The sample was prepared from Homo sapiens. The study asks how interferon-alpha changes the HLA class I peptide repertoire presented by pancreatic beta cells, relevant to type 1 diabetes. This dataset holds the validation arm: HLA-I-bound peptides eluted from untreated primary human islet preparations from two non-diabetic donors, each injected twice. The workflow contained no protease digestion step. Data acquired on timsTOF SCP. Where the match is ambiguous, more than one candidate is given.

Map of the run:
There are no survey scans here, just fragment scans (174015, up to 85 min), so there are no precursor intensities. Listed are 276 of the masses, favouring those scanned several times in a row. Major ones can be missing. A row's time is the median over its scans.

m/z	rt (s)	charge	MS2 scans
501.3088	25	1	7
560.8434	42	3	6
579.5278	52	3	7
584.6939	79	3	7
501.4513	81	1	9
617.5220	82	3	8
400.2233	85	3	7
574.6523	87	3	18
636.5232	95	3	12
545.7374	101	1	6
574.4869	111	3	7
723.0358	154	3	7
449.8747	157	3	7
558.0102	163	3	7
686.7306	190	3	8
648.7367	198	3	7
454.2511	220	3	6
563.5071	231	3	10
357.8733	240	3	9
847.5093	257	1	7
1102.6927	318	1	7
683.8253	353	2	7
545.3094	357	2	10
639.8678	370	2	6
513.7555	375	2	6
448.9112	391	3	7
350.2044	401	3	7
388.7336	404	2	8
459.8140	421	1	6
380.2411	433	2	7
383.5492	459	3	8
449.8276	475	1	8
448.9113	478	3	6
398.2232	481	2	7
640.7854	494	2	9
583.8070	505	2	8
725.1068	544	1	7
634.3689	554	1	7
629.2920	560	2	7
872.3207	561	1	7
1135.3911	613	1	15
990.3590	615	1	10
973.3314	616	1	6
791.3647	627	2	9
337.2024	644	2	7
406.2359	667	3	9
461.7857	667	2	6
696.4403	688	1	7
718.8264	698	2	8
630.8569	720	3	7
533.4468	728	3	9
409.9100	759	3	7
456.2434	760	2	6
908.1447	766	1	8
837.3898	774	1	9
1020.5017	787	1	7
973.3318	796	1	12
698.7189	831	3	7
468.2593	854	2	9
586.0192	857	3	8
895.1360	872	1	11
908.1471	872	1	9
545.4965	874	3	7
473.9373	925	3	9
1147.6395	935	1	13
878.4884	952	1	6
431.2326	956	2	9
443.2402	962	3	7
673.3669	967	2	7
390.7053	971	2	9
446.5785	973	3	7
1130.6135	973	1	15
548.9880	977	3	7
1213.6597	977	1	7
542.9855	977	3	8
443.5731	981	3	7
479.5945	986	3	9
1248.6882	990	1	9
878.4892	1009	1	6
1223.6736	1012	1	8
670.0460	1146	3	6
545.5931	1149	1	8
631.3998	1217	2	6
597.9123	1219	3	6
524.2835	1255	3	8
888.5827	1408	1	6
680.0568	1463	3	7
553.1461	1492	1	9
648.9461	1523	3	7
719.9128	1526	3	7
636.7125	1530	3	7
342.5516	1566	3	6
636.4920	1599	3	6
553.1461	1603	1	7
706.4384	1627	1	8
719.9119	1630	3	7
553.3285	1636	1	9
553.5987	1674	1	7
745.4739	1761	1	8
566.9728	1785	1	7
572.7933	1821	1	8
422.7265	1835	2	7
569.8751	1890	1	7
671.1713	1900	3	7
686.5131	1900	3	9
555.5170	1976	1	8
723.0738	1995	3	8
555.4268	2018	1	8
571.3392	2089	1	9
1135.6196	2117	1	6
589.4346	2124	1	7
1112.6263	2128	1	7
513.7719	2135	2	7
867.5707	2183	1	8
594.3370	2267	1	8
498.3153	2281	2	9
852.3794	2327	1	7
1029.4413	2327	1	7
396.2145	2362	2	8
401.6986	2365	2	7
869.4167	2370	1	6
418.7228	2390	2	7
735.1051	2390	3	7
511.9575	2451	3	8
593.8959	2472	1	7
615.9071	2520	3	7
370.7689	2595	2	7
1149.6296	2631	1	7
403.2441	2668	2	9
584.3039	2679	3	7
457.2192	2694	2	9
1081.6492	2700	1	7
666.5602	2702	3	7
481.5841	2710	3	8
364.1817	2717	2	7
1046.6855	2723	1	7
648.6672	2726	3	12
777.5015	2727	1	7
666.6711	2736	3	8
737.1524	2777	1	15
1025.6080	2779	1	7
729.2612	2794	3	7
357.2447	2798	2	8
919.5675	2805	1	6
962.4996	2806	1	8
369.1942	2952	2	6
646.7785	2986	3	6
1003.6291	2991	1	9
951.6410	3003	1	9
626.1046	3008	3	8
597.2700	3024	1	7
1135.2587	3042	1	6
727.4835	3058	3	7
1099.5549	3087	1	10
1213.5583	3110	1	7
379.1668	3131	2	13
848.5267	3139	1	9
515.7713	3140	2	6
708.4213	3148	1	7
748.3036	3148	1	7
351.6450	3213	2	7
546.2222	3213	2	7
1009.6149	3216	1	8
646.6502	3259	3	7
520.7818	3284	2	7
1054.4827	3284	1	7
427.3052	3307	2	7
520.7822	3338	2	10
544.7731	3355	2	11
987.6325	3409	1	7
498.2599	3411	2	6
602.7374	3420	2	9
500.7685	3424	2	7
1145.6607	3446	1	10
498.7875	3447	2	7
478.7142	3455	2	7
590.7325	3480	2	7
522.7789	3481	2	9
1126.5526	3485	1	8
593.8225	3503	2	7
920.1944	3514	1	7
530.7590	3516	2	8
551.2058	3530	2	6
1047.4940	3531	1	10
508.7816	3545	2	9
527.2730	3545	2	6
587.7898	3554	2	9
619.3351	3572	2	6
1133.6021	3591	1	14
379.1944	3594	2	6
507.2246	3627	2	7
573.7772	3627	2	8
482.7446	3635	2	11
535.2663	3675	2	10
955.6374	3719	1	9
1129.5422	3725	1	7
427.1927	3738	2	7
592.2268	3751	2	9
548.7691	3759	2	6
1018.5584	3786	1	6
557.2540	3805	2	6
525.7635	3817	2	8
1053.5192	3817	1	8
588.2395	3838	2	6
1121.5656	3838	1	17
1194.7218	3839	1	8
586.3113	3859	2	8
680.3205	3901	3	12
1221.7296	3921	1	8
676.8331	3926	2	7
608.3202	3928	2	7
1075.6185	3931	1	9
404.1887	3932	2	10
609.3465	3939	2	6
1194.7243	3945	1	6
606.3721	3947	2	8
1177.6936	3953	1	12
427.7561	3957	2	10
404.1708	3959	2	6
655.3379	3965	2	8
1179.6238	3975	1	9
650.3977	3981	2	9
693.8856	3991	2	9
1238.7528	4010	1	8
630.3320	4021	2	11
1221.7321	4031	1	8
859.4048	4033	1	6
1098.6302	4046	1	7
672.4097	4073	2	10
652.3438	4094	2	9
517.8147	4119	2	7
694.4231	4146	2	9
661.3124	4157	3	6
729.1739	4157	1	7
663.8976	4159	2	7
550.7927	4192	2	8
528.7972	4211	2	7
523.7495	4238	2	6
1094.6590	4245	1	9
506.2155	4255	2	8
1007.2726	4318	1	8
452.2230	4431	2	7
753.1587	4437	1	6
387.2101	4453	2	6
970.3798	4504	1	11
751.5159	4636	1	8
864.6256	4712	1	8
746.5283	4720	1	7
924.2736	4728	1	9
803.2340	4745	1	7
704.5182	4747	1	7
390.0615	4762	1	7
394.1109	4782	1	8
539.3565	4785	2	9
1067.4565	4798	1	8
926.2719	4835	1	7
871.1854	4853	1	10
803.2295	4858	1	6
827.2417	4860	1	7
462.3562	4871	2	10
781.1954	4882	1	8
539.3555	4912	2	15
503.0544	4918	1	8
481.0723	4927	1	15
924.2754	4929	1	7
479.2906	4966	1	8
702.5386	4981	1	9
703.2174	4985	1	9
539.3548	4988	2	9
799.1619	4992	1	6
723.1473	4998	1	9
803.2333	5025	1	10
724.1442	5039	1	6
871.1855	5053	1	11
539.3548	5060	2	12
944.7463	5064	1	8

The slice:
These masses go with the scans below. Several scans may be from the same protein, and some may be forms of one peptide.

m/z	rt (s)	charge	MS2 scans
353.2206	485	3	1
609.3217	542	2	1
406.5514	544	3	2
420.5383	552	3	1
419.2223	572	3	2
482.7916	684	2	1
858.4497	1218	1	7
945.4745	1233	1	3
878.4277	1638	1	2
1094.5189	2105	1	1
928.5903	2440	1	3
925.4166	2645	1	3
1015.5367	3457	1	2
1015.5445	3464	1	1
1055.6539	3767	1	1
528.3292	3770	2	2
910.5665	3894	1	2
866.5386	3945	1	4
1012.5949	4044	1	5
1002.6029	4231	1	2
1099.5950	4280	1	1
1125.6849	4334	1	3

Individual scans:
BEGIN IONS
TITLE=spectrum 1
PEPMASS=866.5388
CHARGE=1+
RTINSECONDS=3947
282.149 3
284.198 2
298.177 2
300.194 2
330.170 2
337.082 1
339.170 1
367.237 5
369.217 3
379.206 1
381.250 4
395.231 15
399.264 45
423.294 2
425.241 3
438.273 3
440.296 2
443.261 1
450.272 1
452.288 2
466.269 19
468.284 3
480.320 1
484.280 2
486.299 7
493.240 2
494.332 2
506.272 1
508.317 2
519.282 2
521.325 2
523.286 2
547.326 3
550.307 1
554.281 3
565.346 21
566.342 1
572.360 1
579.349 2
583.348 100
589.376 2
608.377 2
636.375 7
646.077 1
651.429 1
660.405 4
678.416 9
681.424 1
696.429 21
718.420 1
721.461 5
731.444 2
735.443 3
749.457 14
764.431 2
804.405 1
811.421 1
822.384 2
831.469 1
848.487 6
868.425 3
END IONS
Proposed peptides:
1. GLLPSPLAV: confident
Protein: Zinc finger protein 385A (ZNF385A, Q96PM9)
Peak assignments:
y6 583.35
y4 399.26
b6 565.35
y7 696.43
int(PSPLA) 466.27
int(LPSP) 395.23
b8 749.46
b7 678.42
y5 486.30
a8 721.46
b7-H2O 660.41
b4 381.25
int(SPLA) 369.22
b5 468.28
b6-H2O 547.33
int(PSP) 282.15
b8-H2O 731.44
int(LPS) 298.18
a5 440.30
b3 284.20
b6 13C 566.34
b5-H2O 450.27

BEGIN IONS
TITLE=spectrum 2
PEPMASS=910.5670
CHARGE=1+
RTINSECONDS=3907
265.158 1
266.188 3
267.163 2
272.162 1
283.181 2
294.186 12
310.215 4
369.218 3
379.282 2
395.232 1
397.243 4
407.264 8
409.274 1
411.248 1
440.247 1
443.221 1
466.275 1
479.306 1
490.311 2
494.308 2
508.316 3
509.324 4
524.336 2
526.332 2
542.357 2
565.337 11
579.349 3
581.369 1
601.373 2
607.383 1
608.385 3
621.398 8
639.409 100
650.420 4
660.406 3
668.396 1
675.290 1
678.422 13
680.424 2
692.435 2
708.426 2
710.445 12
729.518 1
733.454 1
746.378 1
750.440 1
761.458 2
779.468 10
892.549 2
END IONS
Proposed peptides:
1. SLAPPVLTL: confident
Protein: Ubiquitin carboxyl-terminal hydrolase 16 (USP16, Q9Y5T5)
Peak assignments:
y6 639.41
b7 678.42
int(PPV) 294.19
y7 710.45
b6 565.34
b8 779.47
int(PPVL) 407.26
y6-H2O 621.40
a7 650.42
int(PVL) 310.22
b7-H2O 660.41
int(PPVLT) 508.32
b4 369.22
b8-H2O 761.46
parent-H2O 892.55
y5 542.36
y7-H2O 692.44
b3 272.16
b5 466.28

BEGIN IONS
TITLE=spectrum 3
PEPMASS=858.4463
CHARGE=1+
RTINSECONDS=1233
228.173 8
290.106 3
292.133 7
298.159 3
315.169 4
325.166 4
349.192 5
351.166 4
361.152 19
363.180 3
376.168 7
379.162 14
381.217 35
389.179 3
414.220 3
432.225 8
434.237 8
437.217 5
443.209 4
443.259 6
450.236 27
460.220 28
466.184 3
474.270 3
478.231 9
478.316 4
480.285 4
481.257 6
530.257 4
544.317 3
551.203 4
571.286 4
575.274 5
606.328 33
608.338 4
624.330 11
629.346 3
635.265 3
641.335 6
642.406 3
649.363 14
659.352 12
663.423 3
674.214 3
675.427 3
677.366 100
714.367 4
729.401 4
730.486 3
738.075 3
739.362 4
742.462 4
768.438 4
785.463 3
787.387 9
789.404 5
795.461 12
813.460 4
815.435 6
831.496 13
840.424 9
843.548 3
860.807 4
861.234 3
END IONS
Proposed peptides:
1. AYGSVKAY: confident
Protein: Annexin A2 (ANXA2, P07355) (or a close relative)
Peak assignments:
b7 677.37
y3 381.22
b6 606.33
b5-H2O 460.22
a5 450.24
b4-H2O 361.15
b4 379.16
a7 649.36
b7-H2O 659.35
y6 624.33
parent-H2O 840.42
b5 478.23
y7 787.39
int(VK) 228.17
b3 292.13
a4 351.17
y4 480.29

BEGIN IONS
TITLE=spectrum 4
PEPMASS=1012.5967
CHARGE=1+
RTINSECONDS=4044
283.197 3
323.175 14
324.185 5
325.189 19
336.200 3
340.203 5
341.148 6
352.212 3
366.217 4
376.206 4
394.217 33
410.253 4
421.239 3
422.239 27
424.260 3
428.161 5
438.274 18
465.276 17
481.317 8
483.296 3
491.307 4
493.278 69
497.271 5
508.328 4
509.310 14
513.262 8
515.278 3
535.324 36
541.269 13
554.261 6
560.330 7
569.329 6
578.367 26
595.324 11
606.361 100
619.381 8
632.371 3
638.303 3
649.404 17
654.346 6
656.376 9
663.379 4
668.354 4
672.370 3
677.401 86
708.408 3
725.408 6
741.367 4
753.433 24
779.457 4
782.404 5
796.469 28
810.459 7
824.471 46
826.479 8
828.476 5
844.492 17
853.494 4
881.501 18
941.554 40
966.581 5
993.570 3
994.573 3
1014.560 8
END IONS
Proposed peptides:
1. APPQVLAFGL: confident
Protein: Epithelial cell adhesion molecule (EPCAM, P16422)
Peak assignments:
b6 606.36
b7 677.40
b5 493.28
b8 824.47
y9 941.55
int(PPQVL) 535.32
b4 394.22
a8 796.47
int(PPQV) 422.24
a6 578.37
int(PQV) 325.19
b9 881.50
int(PQVL) 438.27
a7 649.40
y8 844.49
int(PPQ) 323.18
int(PQVLA) 509.31
int(PQVLAF) 656.38
y6 619.38
a9 853.49
a4 366.22
y3 336.20
parent-H2O 994.57

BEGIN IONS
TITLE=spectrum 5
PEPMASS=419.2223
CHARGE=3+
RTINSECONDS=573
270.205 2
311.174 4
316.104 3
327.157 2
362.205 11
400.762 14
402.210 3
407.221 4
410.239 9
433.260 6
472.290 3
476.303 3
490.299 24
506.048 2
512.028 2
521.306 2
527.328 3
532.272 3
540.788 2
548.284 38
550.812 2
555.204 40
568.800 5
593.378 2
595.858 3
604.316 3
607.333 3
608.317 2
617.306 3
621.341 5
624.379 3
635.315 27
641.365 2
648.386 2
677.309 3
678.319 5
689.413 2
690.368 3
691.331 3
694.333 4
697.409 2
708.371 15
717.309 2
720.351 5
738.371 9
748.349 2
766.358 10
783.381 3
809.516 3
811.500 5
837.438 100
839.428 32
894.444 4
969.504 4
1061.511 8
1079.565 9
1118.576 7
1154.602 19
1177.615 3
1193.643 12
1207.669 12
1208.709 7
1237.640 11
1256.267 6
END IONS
Proposed peptides:
1. RLYDSMKGKGT: confident
Protein: Annexin A2 (ANXA2, P07355)
Peak assignments:
b4 548.28
b5 635.32
y5 490.30
y7 708.37
y4 362.21
b6 766.36
b9 1079.57
a6 738.37
b10-H2O 1118.58
b3 433.26
y6 621.34
b10 2+ 568.80
b7 894.44
y6 2+ 311.17
y5-H2O 472.29
y7-H2O 690.37
b5-H2O 617.31
y6-NH3 604.32
b6-H2O 748.35

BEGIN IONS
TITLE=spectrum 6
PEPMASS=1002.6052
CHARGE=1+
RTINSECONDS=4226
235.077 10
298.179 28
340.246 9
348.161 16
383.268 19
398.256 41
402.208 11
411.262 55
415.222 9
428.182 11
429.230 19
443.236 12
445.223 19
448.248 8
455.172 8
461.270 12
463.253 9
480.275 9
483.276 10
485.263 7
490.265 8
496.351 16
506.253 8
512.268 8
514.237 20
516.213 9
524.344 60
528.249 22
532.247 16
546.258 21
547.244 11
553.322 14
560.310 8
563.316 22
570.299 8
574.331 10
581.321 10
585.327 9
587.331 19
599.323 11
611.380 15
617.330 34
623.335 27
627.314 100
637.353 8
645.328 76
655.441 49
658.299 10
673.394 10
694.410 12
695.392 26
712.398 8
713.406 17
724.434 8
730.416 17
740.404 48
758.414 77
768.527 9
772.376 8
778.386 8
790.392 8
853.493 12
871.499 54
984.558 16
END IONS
Proposed peptides:
1. SM[+15.9949]LPTVLII: confident
Protein: Mitochondrial inner membrane m-AAA protease component AFG3L2 (AFG3L2, Q9Y4W6)
Peak assignments:
b6-H2O 627.31
b7 758.41
b6 645.33
int(PTVLI) 524.34
int(LPTV) 411.26
b8 871.50
y6 655.44
b7-H2O 740.40
a6 617.33
int(PTV) 298.18
b5-H2O 528.25
b5 546.26
a7 730.42
b3 348.16
b7-CH4SO 694.41
b8-H2O 853.49
b2 235.08
y7 768.53

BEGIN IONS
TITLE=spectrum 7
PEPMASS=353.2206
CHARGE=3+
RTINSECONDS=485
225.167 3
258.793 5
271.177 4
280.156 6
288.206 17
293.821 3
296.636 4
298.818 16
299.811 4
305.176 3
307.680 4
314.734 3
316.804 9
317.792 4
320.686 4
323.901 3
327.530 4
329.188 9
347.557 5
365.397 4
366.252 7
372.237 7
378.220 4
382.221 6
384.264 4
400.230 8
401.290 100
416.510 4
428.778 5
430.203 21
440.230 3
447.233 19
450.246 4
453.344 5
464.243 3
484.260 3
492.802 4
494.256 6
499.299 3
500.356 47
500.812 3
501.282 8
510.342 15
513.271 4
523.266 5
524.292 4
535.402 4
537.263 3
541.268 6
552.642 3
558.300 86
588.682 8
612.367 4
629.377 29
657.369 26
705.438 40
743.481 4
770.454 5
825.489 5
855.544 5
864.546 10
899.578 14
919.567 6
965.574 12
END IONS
Proposed peptides:
1. GTRDKVLIR: confident
Protein: Annexin A2 (ANXA2, P07355) (or a close relative)
Peak assignments:
y3 401.29
b5 558.30
y4 500.36
a6 629.38
b6 657.37
b4 430.20
y2 288.21
y7 899.58
b6 2+ 329.19
int(RDK) 400.23
int(TRDK) 501.28
y6 2+ 372.24
b5-NH3 541.27
b7 770.45
y3-NH3 384.26
y6 743.48
y2-NH3 271.18
y5 2+ 314.73
y8 2+ 500.81
int(RDKV) 499.30

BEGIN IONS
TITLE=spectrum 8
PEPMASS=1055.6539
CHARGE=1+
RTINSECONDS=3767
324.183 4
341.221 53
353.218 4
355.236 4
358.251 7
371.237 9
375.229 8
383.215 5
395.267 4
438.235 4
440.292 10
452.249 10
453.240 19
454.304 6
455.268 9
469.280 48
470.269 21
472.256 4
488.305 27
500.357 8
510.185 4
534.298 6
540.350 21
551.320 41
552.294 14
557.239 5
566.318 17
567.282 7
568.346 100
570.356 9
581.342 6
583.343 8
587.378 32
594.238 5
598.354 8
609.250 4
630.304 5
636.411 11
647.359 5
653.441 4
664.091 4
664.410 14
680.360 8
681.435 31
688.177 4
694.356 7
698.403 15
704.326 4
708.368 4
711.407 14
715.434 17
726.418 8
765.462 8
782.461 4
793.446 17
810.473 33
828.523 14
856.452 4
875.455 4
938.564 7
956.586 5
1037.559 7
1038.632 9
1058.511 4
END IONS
Proposed peptides:
1. NLLQVLEKV: confident
Protein: Keratin, type II cytoskeletal 80 (KRT80, Q6KB66) (or a close relative), a common contaminant
Peak assignments:
b5 568.35
b3 341.22
b4 469.28
b5-NH3 551.32
b7 810.47
y5 587.38
b6 681.44
y4 488.31
int(QVLE) 470.27
a5 540.35
y6 715.43
b7-NH3 793.45
y6-NH3 698.40
y7 828.52
b6-NH3 664.41
b4-NH3 452.25
parent-NH3 1038.63
y5-NH3 570.36
y3 375.23
b8 938.56
int(LLQV) 454.30
int(LLQ) 355.24
a6 653.44

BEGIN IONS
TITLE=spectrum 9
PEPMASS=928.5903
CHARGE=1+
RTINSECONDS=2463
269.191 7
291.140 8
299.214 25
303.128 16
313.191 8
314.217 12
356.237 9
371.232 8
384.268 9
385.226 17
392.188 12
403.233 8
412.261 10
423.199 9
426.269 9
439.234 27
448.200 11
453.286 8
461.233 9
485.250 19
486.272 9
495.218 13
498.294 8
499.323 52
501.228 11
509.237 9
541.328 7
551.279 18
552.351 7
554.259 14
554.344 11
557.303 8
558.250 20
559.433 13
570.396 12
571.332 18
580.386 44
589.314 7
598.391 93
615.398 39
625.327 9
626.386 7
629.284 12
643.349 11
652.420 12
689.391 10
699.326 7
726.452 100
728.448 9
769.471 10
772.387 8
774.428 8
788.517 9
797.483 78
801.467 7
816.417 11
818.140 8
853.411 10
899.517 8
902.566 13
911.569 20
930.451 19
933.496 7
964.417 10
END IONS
Proposed peptides:
1. SLIGKVQAL: confident
Protein: Keratin, type II cytoskeletal 80 (KRT80, Q6KB66) (or a close relative), a common contaminant
Peak assignments:
b7 726.45
b6 598.39
b8 797.48
b5 499.32
b6-H2O 580.39
y6 615.40
parent-NH3 911.57
b3 314.22
a6 570.40
y4-H2O 412.26
y7 728.45
y3-H2O 313.19
b4 371.23
y5-NH3 541.33

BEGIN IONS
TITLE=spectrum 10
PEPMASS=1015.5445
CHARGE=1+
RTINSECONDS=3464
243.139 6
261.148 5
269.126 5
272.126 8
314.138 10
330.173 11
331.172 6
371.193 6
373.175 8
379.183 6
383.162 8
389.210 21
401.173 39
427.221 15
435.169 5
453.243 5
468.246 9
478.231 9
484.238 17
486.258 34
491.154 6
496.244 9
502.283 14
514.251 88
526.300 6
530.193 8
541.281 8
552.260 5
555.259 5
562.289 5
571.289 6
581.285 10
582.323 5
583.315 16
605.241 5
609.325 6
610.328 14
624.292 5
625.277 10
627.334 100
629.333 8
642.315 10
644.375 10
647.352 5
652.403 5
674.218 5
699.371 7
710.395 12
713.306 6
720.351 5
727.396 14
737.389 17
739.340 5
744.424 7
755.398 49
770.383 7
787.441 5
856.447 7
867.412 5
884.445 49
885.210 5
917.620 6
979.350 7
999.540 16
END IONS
Proposed peptides:
1. SPSEILQEL: confident
Protein: Glutaminase kidney isoform, mitochondrial (GLS, O94925)
Peak assignments:
b6 627.33
b5 514.25
b8 884.45
b7 755.40
b4 401.17
a5 486.26
y3 389.21
b7-H2O 737.39
int(PSEI) 427.22
y6-NH3 727.40
y4 502.28
int(SEI) 330.17
int(PSE) 314.14
b5-H2O 496.24
a4 373.18
b4-H2O 383.16
b3 272.13
a8 856.45
y6 744.42
y3-H2O 371.19
y2-H2O 243.14
b6-H2O 609.33
y2 261.15
b8-NH3 867.41

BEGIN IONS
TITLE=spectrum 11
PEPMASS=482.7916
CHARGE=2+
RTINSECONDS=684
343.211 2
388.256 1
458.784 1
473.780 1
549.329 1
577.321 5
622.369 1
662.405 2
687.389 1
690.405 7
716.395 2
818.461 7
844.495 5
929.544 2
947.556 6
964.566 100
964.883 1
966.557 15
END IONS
Proposed peptides:
1. RSVPHLQK: confident
Protein: Annexin A2 (ANXA2, P07355) (or a close relative)
Peak assignments:
parent 964.57
b6 690.41
b7 818.46
b5 577.32
a6 662.41
b3 343.21
y5 622.37
parent-H2O 2+ 473.78
y3 388.26
a5 549.33

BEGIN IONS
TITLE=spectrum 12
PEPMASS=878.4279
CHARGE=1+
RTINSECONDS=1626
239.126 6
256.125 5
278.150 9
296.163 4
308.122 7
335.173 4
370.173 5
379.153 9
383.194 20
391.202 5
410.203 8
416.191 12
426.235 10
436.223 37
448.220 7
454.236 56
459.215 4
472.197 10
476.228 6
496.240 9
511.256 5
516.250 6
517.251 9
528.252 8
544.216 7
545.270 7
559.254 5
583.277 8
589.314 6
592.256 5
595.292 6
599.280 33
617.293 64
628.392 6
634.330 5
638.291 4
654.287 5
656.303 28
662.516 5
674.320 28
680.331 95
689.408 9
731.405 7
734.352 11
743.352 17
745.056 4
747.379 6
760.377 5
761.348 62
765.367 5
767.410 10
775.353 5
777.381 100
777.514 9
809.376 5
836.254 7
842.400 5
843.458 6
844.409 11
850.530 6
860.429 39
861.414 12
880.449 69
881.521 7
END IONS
Proposed peptides:
1. TPPSAYGSV: confident
Protein: Annexin A2 (ANXA2, P07355) (or a close relative)
Peak assignments:
y8 777.38
y7 680.33
b6 617.29
b8 761.35
b5 454.24
parent-H2O 860.43
b5-H2O 436.22
b6-H2O 599.28
b7 674.32
b7-H2O 656.30
b4 383.19
b8-H2O 743.35
parent-NH3 861.41
a5 426.24
y5 496.24
y6 583.28
int(YGS) 308.12
int(PPSAY) 516.25
b3 296.16

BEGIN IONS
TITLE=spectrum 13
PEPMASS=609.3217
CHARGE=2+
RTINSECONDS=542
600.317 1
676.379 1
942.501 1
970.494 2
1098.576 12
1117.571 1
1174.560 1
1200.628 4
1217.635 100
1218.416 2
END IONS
Proposed peptides:
1. RVYKEMYKT: probable
Protein: Annexin A2 (ANXA2, P07355) (or a close relative)
Peak assignments:
parent 1217.64
b8 1098.58
b7 970.49
b5 676.38
parent-H2O 2+ 600.32

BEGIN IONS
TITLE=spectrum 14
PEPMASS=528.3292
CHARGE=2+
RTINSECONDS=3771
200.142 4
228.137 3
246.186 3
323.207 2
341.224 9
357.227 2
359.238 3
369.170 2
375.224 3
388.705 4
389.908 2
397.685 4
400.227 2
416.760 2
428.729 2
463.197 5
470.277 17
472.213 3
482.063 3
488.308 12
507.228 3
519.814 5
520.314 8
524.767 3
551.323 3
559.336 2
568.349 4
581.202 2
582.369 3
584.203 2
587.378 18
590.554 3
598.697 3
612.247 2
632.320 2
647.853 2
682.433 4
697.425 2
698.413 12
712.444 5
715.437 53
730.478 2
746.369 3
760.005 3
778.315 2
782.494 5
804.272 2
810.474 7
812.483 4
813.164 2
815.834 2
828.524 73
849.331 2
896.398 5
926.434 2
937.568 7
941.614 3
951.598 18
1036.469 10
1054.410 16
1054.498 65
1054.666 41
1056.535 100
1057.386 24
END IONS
The same neutral mass as scan 8, at another charge and at about the same time. Recurring here: that scan's b3, b5, b7, y3, y4, y5, y6 and y7.
Proposed peptides:
1. NLLQVLEKV: confident
Protein: Keratin, type II cytoskeletal 80 (KRT80, Q6KB66) (or a close relative), a common contaminant
Peak assignments:
y7 828.52
y6 715.44
y5 587.38
y4 488.31
y6-NH3 698.41
b3 341.22
b7 810.47
parent-NH3 2+ 519.81
a2 200.14
b5 568.35
y8 941.61
y3 375.22
b5-NH3 551.32
b2 228.14
y2 246.19
b3-H2O 323.21
y6-H2O 697.43
y3-H2O 357.23

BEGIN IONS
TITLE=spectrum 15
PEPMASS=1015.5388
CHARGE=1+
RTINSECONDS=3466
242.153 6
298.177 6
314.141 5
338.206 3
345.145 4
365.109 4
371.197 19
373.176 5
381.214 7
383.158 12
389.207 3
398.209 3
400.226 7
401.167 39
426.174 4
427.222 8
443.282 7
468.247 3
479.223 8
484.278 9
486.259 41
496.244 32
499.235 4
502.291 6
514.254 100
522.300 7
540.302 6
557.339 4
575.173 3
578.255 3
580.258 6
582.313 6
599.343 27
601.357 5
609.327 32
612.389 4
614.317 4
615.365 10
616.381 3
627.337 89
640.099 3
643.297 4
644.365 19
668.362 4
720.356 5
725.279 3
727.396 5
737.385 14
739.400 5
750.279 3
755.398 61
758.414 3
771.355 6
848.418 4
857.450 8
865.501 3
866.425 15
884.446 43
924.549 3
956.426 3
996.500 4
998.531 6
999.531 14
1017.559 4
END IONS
Same precursor as scan 10 and at about the same time. The peaks in common include that scan's b4, b5, b6, b7, b8, y3 and y4.
Proposed peptides:
1. SPSEILQEL: probable
2. DIGDLLEQL: unlikely
More than one sequence is compatible with the scan.
Protein: Glutaminase kidney isoform, mitochondrial (GLS, O94925)
Peak assignments for the first candidate:
b5 514.25
b6 627.34
b7 755.40
b8 884.45
a5 486.26
b4 401.17
b6-H2O 609.33
b5-H2O 496.24
a6 599.34
y3-H2O 371.20
b8-H2O 866.43
b7-H2O 737.39
b4-H2O 383.16
y5 615.37
y4-H2O 484.28
int(PSEI) 427.22
int(LQ) 242.15
y4 502.29
int(PSEIL) 540.30
parent-NH3 998.53
int(PSE) 314.14
a4 373.18
y6-NH3 727.40
int(PSEILQ) 668.36
y3 389.21

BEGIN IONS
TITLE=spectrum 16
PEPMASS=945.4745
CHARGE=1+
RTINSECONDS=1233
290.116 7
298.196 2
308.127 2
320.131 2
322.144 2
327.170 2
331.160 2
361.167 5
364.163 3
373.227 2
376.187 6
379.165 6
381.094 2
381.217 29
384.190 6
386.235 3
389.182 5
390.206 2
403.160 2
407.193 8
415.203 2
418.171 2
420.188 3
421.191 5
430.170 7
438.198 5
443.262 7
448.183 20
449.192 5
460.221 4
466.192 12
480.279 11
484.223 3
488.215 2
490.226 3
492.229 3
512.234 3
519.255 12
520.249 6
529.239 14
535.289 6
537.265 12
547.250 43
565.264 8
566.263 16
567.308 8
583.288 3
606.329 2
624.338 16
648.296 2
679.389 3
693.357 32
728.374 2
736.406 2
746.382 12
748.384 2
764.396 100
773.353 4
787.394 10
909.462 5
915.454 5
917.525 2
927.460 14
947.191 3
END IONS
Relative to scan 3, the neutral mass is about 87.03 Da heavier. Shared peaks include scan 3's y3, y4, y6 and y7. Shifted by that mass: that scan's b3 to 379.17 (b4 here), b4 to 466.19 (b5 here), b5 to 565.26 (b6 here), b6 to 693.36 (b7 here), b7 to 764.40 (b8 here).
Proposed peptides:
1. SAYGSVKAY: confident
Protein: Annexin A2 (ANXA2, P07355) (or a close relative)
Peak assignments:
b8 764.40
b6-H2O 547.25
b7 693.36
y3 381.22
b5-H2O 448.18
y6 624.34
parent-H2O 927.46
a6 537.27
b8-H2O 746.38
b5 466.19
y4 480.28
y7 787.39
b6 565.26
int(YGSV) 407.19
y5 567.31
int(YGS-H2O) 290.12
b4 379.17
b5-H2O 13C 449.19
a5 438.20
int(SVKA) 386.24
int(YGS) 308.13
b3 322.14
y6-H2O 606.33
a8 736.41

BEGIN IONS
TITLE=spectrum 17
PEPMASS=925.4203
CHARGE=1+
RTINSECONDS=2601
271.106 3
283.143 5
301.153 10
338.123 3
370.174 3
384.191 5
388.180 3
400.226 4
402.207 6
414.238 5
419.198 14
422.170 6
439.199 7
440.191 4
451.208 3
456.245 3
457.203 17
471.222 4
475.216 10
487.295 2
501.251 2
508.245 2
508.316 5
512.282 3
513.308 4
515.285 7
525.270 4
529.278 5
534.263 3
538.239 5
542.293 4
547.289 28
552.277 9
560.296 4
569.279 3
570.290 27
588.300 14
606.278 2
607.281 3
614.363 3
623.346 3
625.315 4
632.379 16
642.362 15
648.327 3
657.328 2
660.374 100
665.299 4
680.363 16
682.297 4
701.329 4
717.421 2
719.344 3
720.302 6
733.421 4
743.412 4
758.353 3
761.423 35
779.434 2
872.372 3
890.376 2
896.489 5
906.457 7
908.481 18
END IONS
Proposed peptides:
1. SVNSSIMGM: confident
Protein: Cyclic AMP-responsive element-binding protein 5 (CREB5, Q02930)
Peak assignments:
b6-H2O 570.29
b5-H2O 457.20
b6 588.30
int(SSIM) 419.20
b5 475.22
b3 301.15
int(NSSI) 402.21
y5 538.24
b7-H2O 701.33
b7 719.34
b4 388.18
b4-H2O 370.17
b8-H2O 758.35
y3 338.12
y4 451.21

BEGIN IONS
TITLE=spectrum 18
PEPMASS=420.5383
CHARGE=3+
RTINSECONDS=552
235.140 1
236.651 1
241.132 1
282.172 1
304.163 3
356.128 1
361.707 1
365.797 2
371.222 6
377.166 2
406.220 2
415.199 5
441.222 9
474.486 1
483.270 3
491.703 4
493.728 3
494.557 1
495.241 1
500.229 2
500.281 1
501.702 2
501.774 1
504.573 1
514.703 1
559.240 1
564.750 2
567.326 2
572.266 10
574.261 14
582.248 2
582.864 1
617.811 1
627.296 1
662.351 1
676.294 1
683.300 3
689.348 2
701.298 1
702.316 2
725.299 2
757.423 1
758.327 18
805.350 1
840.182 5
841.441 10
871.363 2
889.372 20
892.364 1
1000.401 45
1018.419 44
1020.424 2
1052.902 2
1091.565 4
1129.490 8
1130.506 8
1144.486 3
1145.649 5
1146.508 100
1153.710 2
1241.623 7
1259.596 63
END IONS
Proposed peptides:
1. IKEMGEMHRE: confident
Protein: Epithelial cell adhesion molecule (EPCAM, P16422)
Peak assignments:
y9 1146.51
parent 1259.60
y8-H2O 1000.40
y8 1018.42
y7 889.37
y6 758.33
y4 572.27
y3 441.22
y9-NH3 13C 1130.51
y9-NH3 1129.49
y5-H2O 683.30
y2 304.16
y9-H2O 2+ 564.75
y7-H2O 871.36
y5 701.30

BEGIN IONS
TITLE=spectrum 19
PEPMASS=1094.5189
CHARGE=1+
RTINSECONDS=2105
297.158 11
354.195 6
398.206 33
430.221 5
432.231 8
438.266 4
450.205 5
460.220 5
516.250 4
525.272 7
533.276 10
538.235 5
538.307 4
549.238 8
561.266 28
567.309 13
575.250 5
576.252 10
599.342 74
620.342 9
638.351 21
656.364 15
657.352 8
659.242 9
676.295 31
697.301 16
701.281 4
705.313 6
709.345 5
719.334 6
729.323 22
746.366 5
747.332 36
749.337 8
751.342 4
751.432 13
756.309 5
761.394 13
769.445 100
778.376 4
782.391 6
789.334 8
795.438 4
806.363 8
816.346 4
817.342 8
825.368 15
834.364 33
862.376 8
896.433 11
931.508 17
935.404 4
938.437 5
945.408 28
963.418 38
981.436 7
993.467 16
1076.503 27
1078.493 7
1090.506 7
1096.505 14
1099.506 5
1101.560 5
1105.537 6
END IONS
Proposed peptides:
1. TPAQYDASEL: confident
Protein: Annexin A2 (ANXA2, P07355) (or a close relative)
Peak assignments:
b9 963.42
b7 747.33
b4 398.21
b8 834.36
b6 676.30
b5 561.27
b9-H2O 945.41
parent-H2O 1076.50
b7-H2O 729.32
y9 993.47
y6 697.30
y7 825.37
int(PAQ) 297.16
a5 533.28
a8 806.36
b8-NH3 817.34
a7 719.33
int(PAQYD) 575.25
int(PAQY) 460.22
b8-H2O 816.35
a9 935.40

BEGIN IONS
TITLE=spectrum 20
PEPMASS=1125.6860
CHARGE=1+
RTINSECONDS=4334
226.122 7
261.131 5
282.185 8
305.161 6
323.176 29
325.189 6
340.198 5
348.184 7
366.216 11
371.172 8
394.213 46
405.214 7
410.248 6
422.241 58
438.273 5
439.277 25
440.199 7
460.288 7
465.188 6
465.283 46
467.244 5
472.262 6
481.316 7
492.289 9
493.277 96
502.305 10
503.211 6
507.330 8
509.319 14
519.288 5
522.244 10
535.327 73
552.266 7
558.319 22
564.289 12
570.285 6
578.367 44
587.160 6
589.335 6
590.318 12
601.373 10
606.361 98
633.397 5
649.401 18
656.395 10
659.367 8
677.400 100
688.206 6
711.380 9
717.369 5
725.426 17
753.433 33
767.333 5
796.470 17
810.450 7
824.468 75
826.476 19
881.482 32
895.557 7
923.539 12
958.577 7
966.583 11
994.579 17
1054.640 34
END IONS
Relative to scan 4, the neutral mass is about 113.09 Da heavier. Shared peaks include that scan's b4, b5, b6, b7, b8 and b9. Moved by the same mass: that scan's y9 to 1054.64 (y10 here).
Proposed peptides:
1. APPQVLAFGLL: confident
Protein: Epithelial cell adhesion molecule (EPCAM, P16422)
Peak assignments:
b7 677.40
b6 606.36
b5 493.28
b8 824.47
int(PPQVL) 535.33
int(PPQV) 422.24
b4 394.21
a5 465.28
a6 578.37
y10 1054.64
b9 881.48
int(PPQ) 323.18
a7 649.40
b10 994.58
a8 796.47
a10 966.58
a4 366.22
int(PQ) 226.12
int(PQV) 325.19
b6-NH3 589.34
y6 633.40
int(PQVL) 438.27

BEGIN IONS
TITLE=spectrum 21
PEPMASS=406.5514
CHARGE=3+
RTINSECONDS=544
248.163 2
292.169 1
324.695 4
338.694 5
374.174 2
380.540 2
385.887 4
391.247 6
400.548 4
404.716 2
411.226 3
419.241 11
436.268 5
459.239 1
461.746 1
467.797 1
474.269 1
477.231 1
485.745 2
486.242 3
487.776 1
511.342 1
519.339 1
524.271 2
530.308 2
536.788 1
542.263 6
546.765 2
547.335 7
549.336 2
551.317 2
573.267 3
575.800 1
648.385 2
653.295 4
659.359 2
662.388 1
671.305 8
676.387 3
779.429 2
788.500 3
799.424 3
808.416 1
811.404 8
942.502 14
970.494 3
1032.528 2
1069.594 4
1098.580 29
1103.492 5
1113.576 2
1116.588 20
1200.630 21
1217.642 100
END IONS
Same neutral mass as scan 13, at another charge and at about the same time. The peaks in common include scan 13's b5, b7 and b8.
Proposed peptides:
1. RVYKEMYKT: confident
Protein: Annexin A2 (ANXA2, P07355) (or a close relative)
Peak assignments:
parent 1217.64
b8 1098.58
a7 942.50
b3 419.24
y5 671.31
b4 547.34
y4 542.26
a3 391.25
b5 2+ 338.69
y5-H2O 653.30
parent-H2O 3+ 400.55
b7 970.49
b5 676.39
y3 411.23
y6 799.42
b4-NH3 530.31
y2 248.16
y4-H2O 524.27
b7 2+ 485.75
b5-NH3 659.36
a5 648.39
a4 519.34
b7-NH3 2+ 477.23

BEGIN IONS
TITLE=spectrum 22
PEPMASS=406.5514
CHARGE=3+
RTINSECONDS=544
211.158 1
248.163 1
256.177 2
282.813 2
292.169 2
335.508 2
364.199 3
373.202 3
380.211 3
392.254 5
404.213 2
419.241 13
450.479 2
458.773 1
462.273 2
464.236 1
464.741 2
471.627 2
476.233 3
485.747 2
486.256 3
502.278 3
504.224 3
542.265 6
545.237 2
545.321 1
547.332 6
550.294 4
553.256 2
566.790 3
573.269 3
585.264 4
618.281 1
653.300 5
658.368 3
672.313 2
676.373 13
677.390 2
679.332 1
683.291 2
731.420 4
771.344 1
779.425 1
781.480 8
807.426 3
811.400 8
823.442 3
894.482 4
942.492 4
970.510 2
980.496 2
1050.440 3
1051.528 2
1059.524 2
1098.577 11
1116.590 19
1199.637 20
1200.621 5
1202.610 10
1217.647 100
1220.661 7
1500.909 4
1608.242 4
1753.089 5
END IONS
Same precursor as scan 21 and at about the same time. Shared peaks include scan 21's b3, b4, b5, b7 2+, b8, y2 and y4.
Proposed peptides:
1. RVYKEMYKT: confident
Protein: Annexin A2 (ANXA2, P07355) (or a close relative)
Peak assignments:
parent 1217.65
b3 419.24
b5 676.37
b8 1098.58
b4 547.33
y4 542.27
y5-H2O 653.30
b6 807.43
b5-H2O 658.37
b6 2+ 404.21
b2 256.18
b7 2+ 485.75
a6 779.43
y2 248.16

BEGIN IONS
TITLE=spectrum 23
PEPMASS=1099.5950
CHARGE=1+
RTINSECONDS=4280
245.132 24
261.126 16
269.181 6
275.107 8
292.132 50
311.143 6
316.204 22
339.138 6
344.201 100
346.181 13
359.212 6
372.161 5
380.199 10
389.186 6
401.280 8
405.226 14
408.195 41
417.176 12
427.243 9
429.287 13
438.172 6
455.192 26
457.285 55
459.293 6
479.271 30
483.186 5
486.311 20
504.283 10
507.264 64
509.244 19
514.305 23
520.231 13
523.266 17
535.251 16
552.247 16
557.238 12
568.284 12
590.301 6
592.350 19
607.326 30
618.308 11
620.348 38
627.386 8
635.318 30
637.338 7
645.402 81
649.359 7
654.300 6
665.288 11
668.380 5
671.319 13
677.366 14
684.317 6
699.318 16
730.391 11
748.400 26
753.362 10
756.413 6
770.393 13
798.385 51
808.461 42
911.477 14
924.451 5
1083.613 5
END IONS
Proposed peptides:
1. YQYPFVLGL: confident
Protein: Sphingosine-1-phosphate phosphatase 2 (SGPP2, Q8IWX5)
Peak assignments:
int(PFV) 344.20
y6 645.40
int(YPFV) 507.26
int(PFVL) 457.29
b6 798.39
b2 292.13
y7 808.46
int(YPF) 408.20
b3 455.19
int(PFVLG) 514.31
b4 552.25
b5 699.32
b7 911.48
a6 770.39
a5 671.32
y4 401.28
int(QYP) 389.19

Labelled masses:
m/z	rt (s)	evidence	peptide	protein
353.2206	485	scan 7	GTRDKVLIR	ANXA2 (or a close relative)
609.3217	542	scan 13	RVYKEMYKT	ANXA2 (or a close relative)
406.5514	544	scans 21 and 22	RVYKEMYKT	ANXA2 (or a close relative)
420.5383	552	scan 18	IKEMGEMHRE	EPCAM
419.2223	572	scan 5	RLYDSMKGKGT	ANXA2
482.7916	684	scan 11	RSVPHLQK	ANXA2 (or a close relative)
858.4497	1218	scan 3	AYGSVKAY	ANXA2 (or a close relative)
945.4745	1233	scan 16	SAYGSVKAY	ANXA2 (or a close relative)
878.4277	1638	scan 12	TPPSAYGSV	ANXA2 (or a close relative)
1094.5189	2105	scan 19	TPAQYDASEL	ANXA2 (or a close relative)
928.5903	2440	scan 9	SLIGKVQAL	KRT80 (or a close relative), a contaminant
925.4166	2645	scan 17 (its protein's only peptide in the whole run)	SVNSSIMGM	CREB5 (rests on one peptide)
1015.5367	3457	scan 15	SPSEILQEL	GLS
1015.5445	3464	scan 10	SPSEILQEL	GLS
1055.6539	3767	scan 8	NLLQVLEKV	KRT80 (or a close relative), a contaminant
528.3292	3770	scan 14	NLLQVLEKV	KRT80 (or a close relative), a contaminant
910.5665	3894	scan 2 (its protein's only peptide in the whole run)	SLAPPVLTL	USP16 (rests on one peptide)
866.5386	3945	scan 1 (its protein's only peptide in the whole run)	GLLPSPLAV	ZNF385A (rests on one peptide)
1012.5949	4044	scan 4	APPQVLAFGL	EPCAM
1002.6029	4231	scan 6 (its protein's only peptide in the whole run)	SM[+15.9949]LPTVLII	AFG3L2 (rests on one peptide)
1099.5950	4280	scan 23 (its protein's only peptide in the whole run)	YQYPFVLGL	SGPP2 (rests on one peptide)
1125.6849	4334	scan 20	APPQVLAFGLL	EPCAM

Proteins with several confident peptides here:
- Scans 3, 5, 7, 11, 12, 13, 16, 19, 21 and 22: 8 peptides of Annexin A2 (ANXA2, P07355). These scans cover residues 19-30, 105-114, 145-153, 220-227 and 273-290 of its 339 residues. 7 of the peptides could also come from a close relative.
- Scans 4, 18 and 20: 3 peptides of Epithelial cell adhesion molecule (EPCAM, P16422). These scans cover residues 2-12 and 302-311 of its 314 residues.
- Scans 8, 9 and 14: 2 peptides of Keratin, type II cytoskeletal 80 (KRT80, Q6KB66), a common contaminant. These scans cover residues 96-104 and 156-164 of its 452 residues.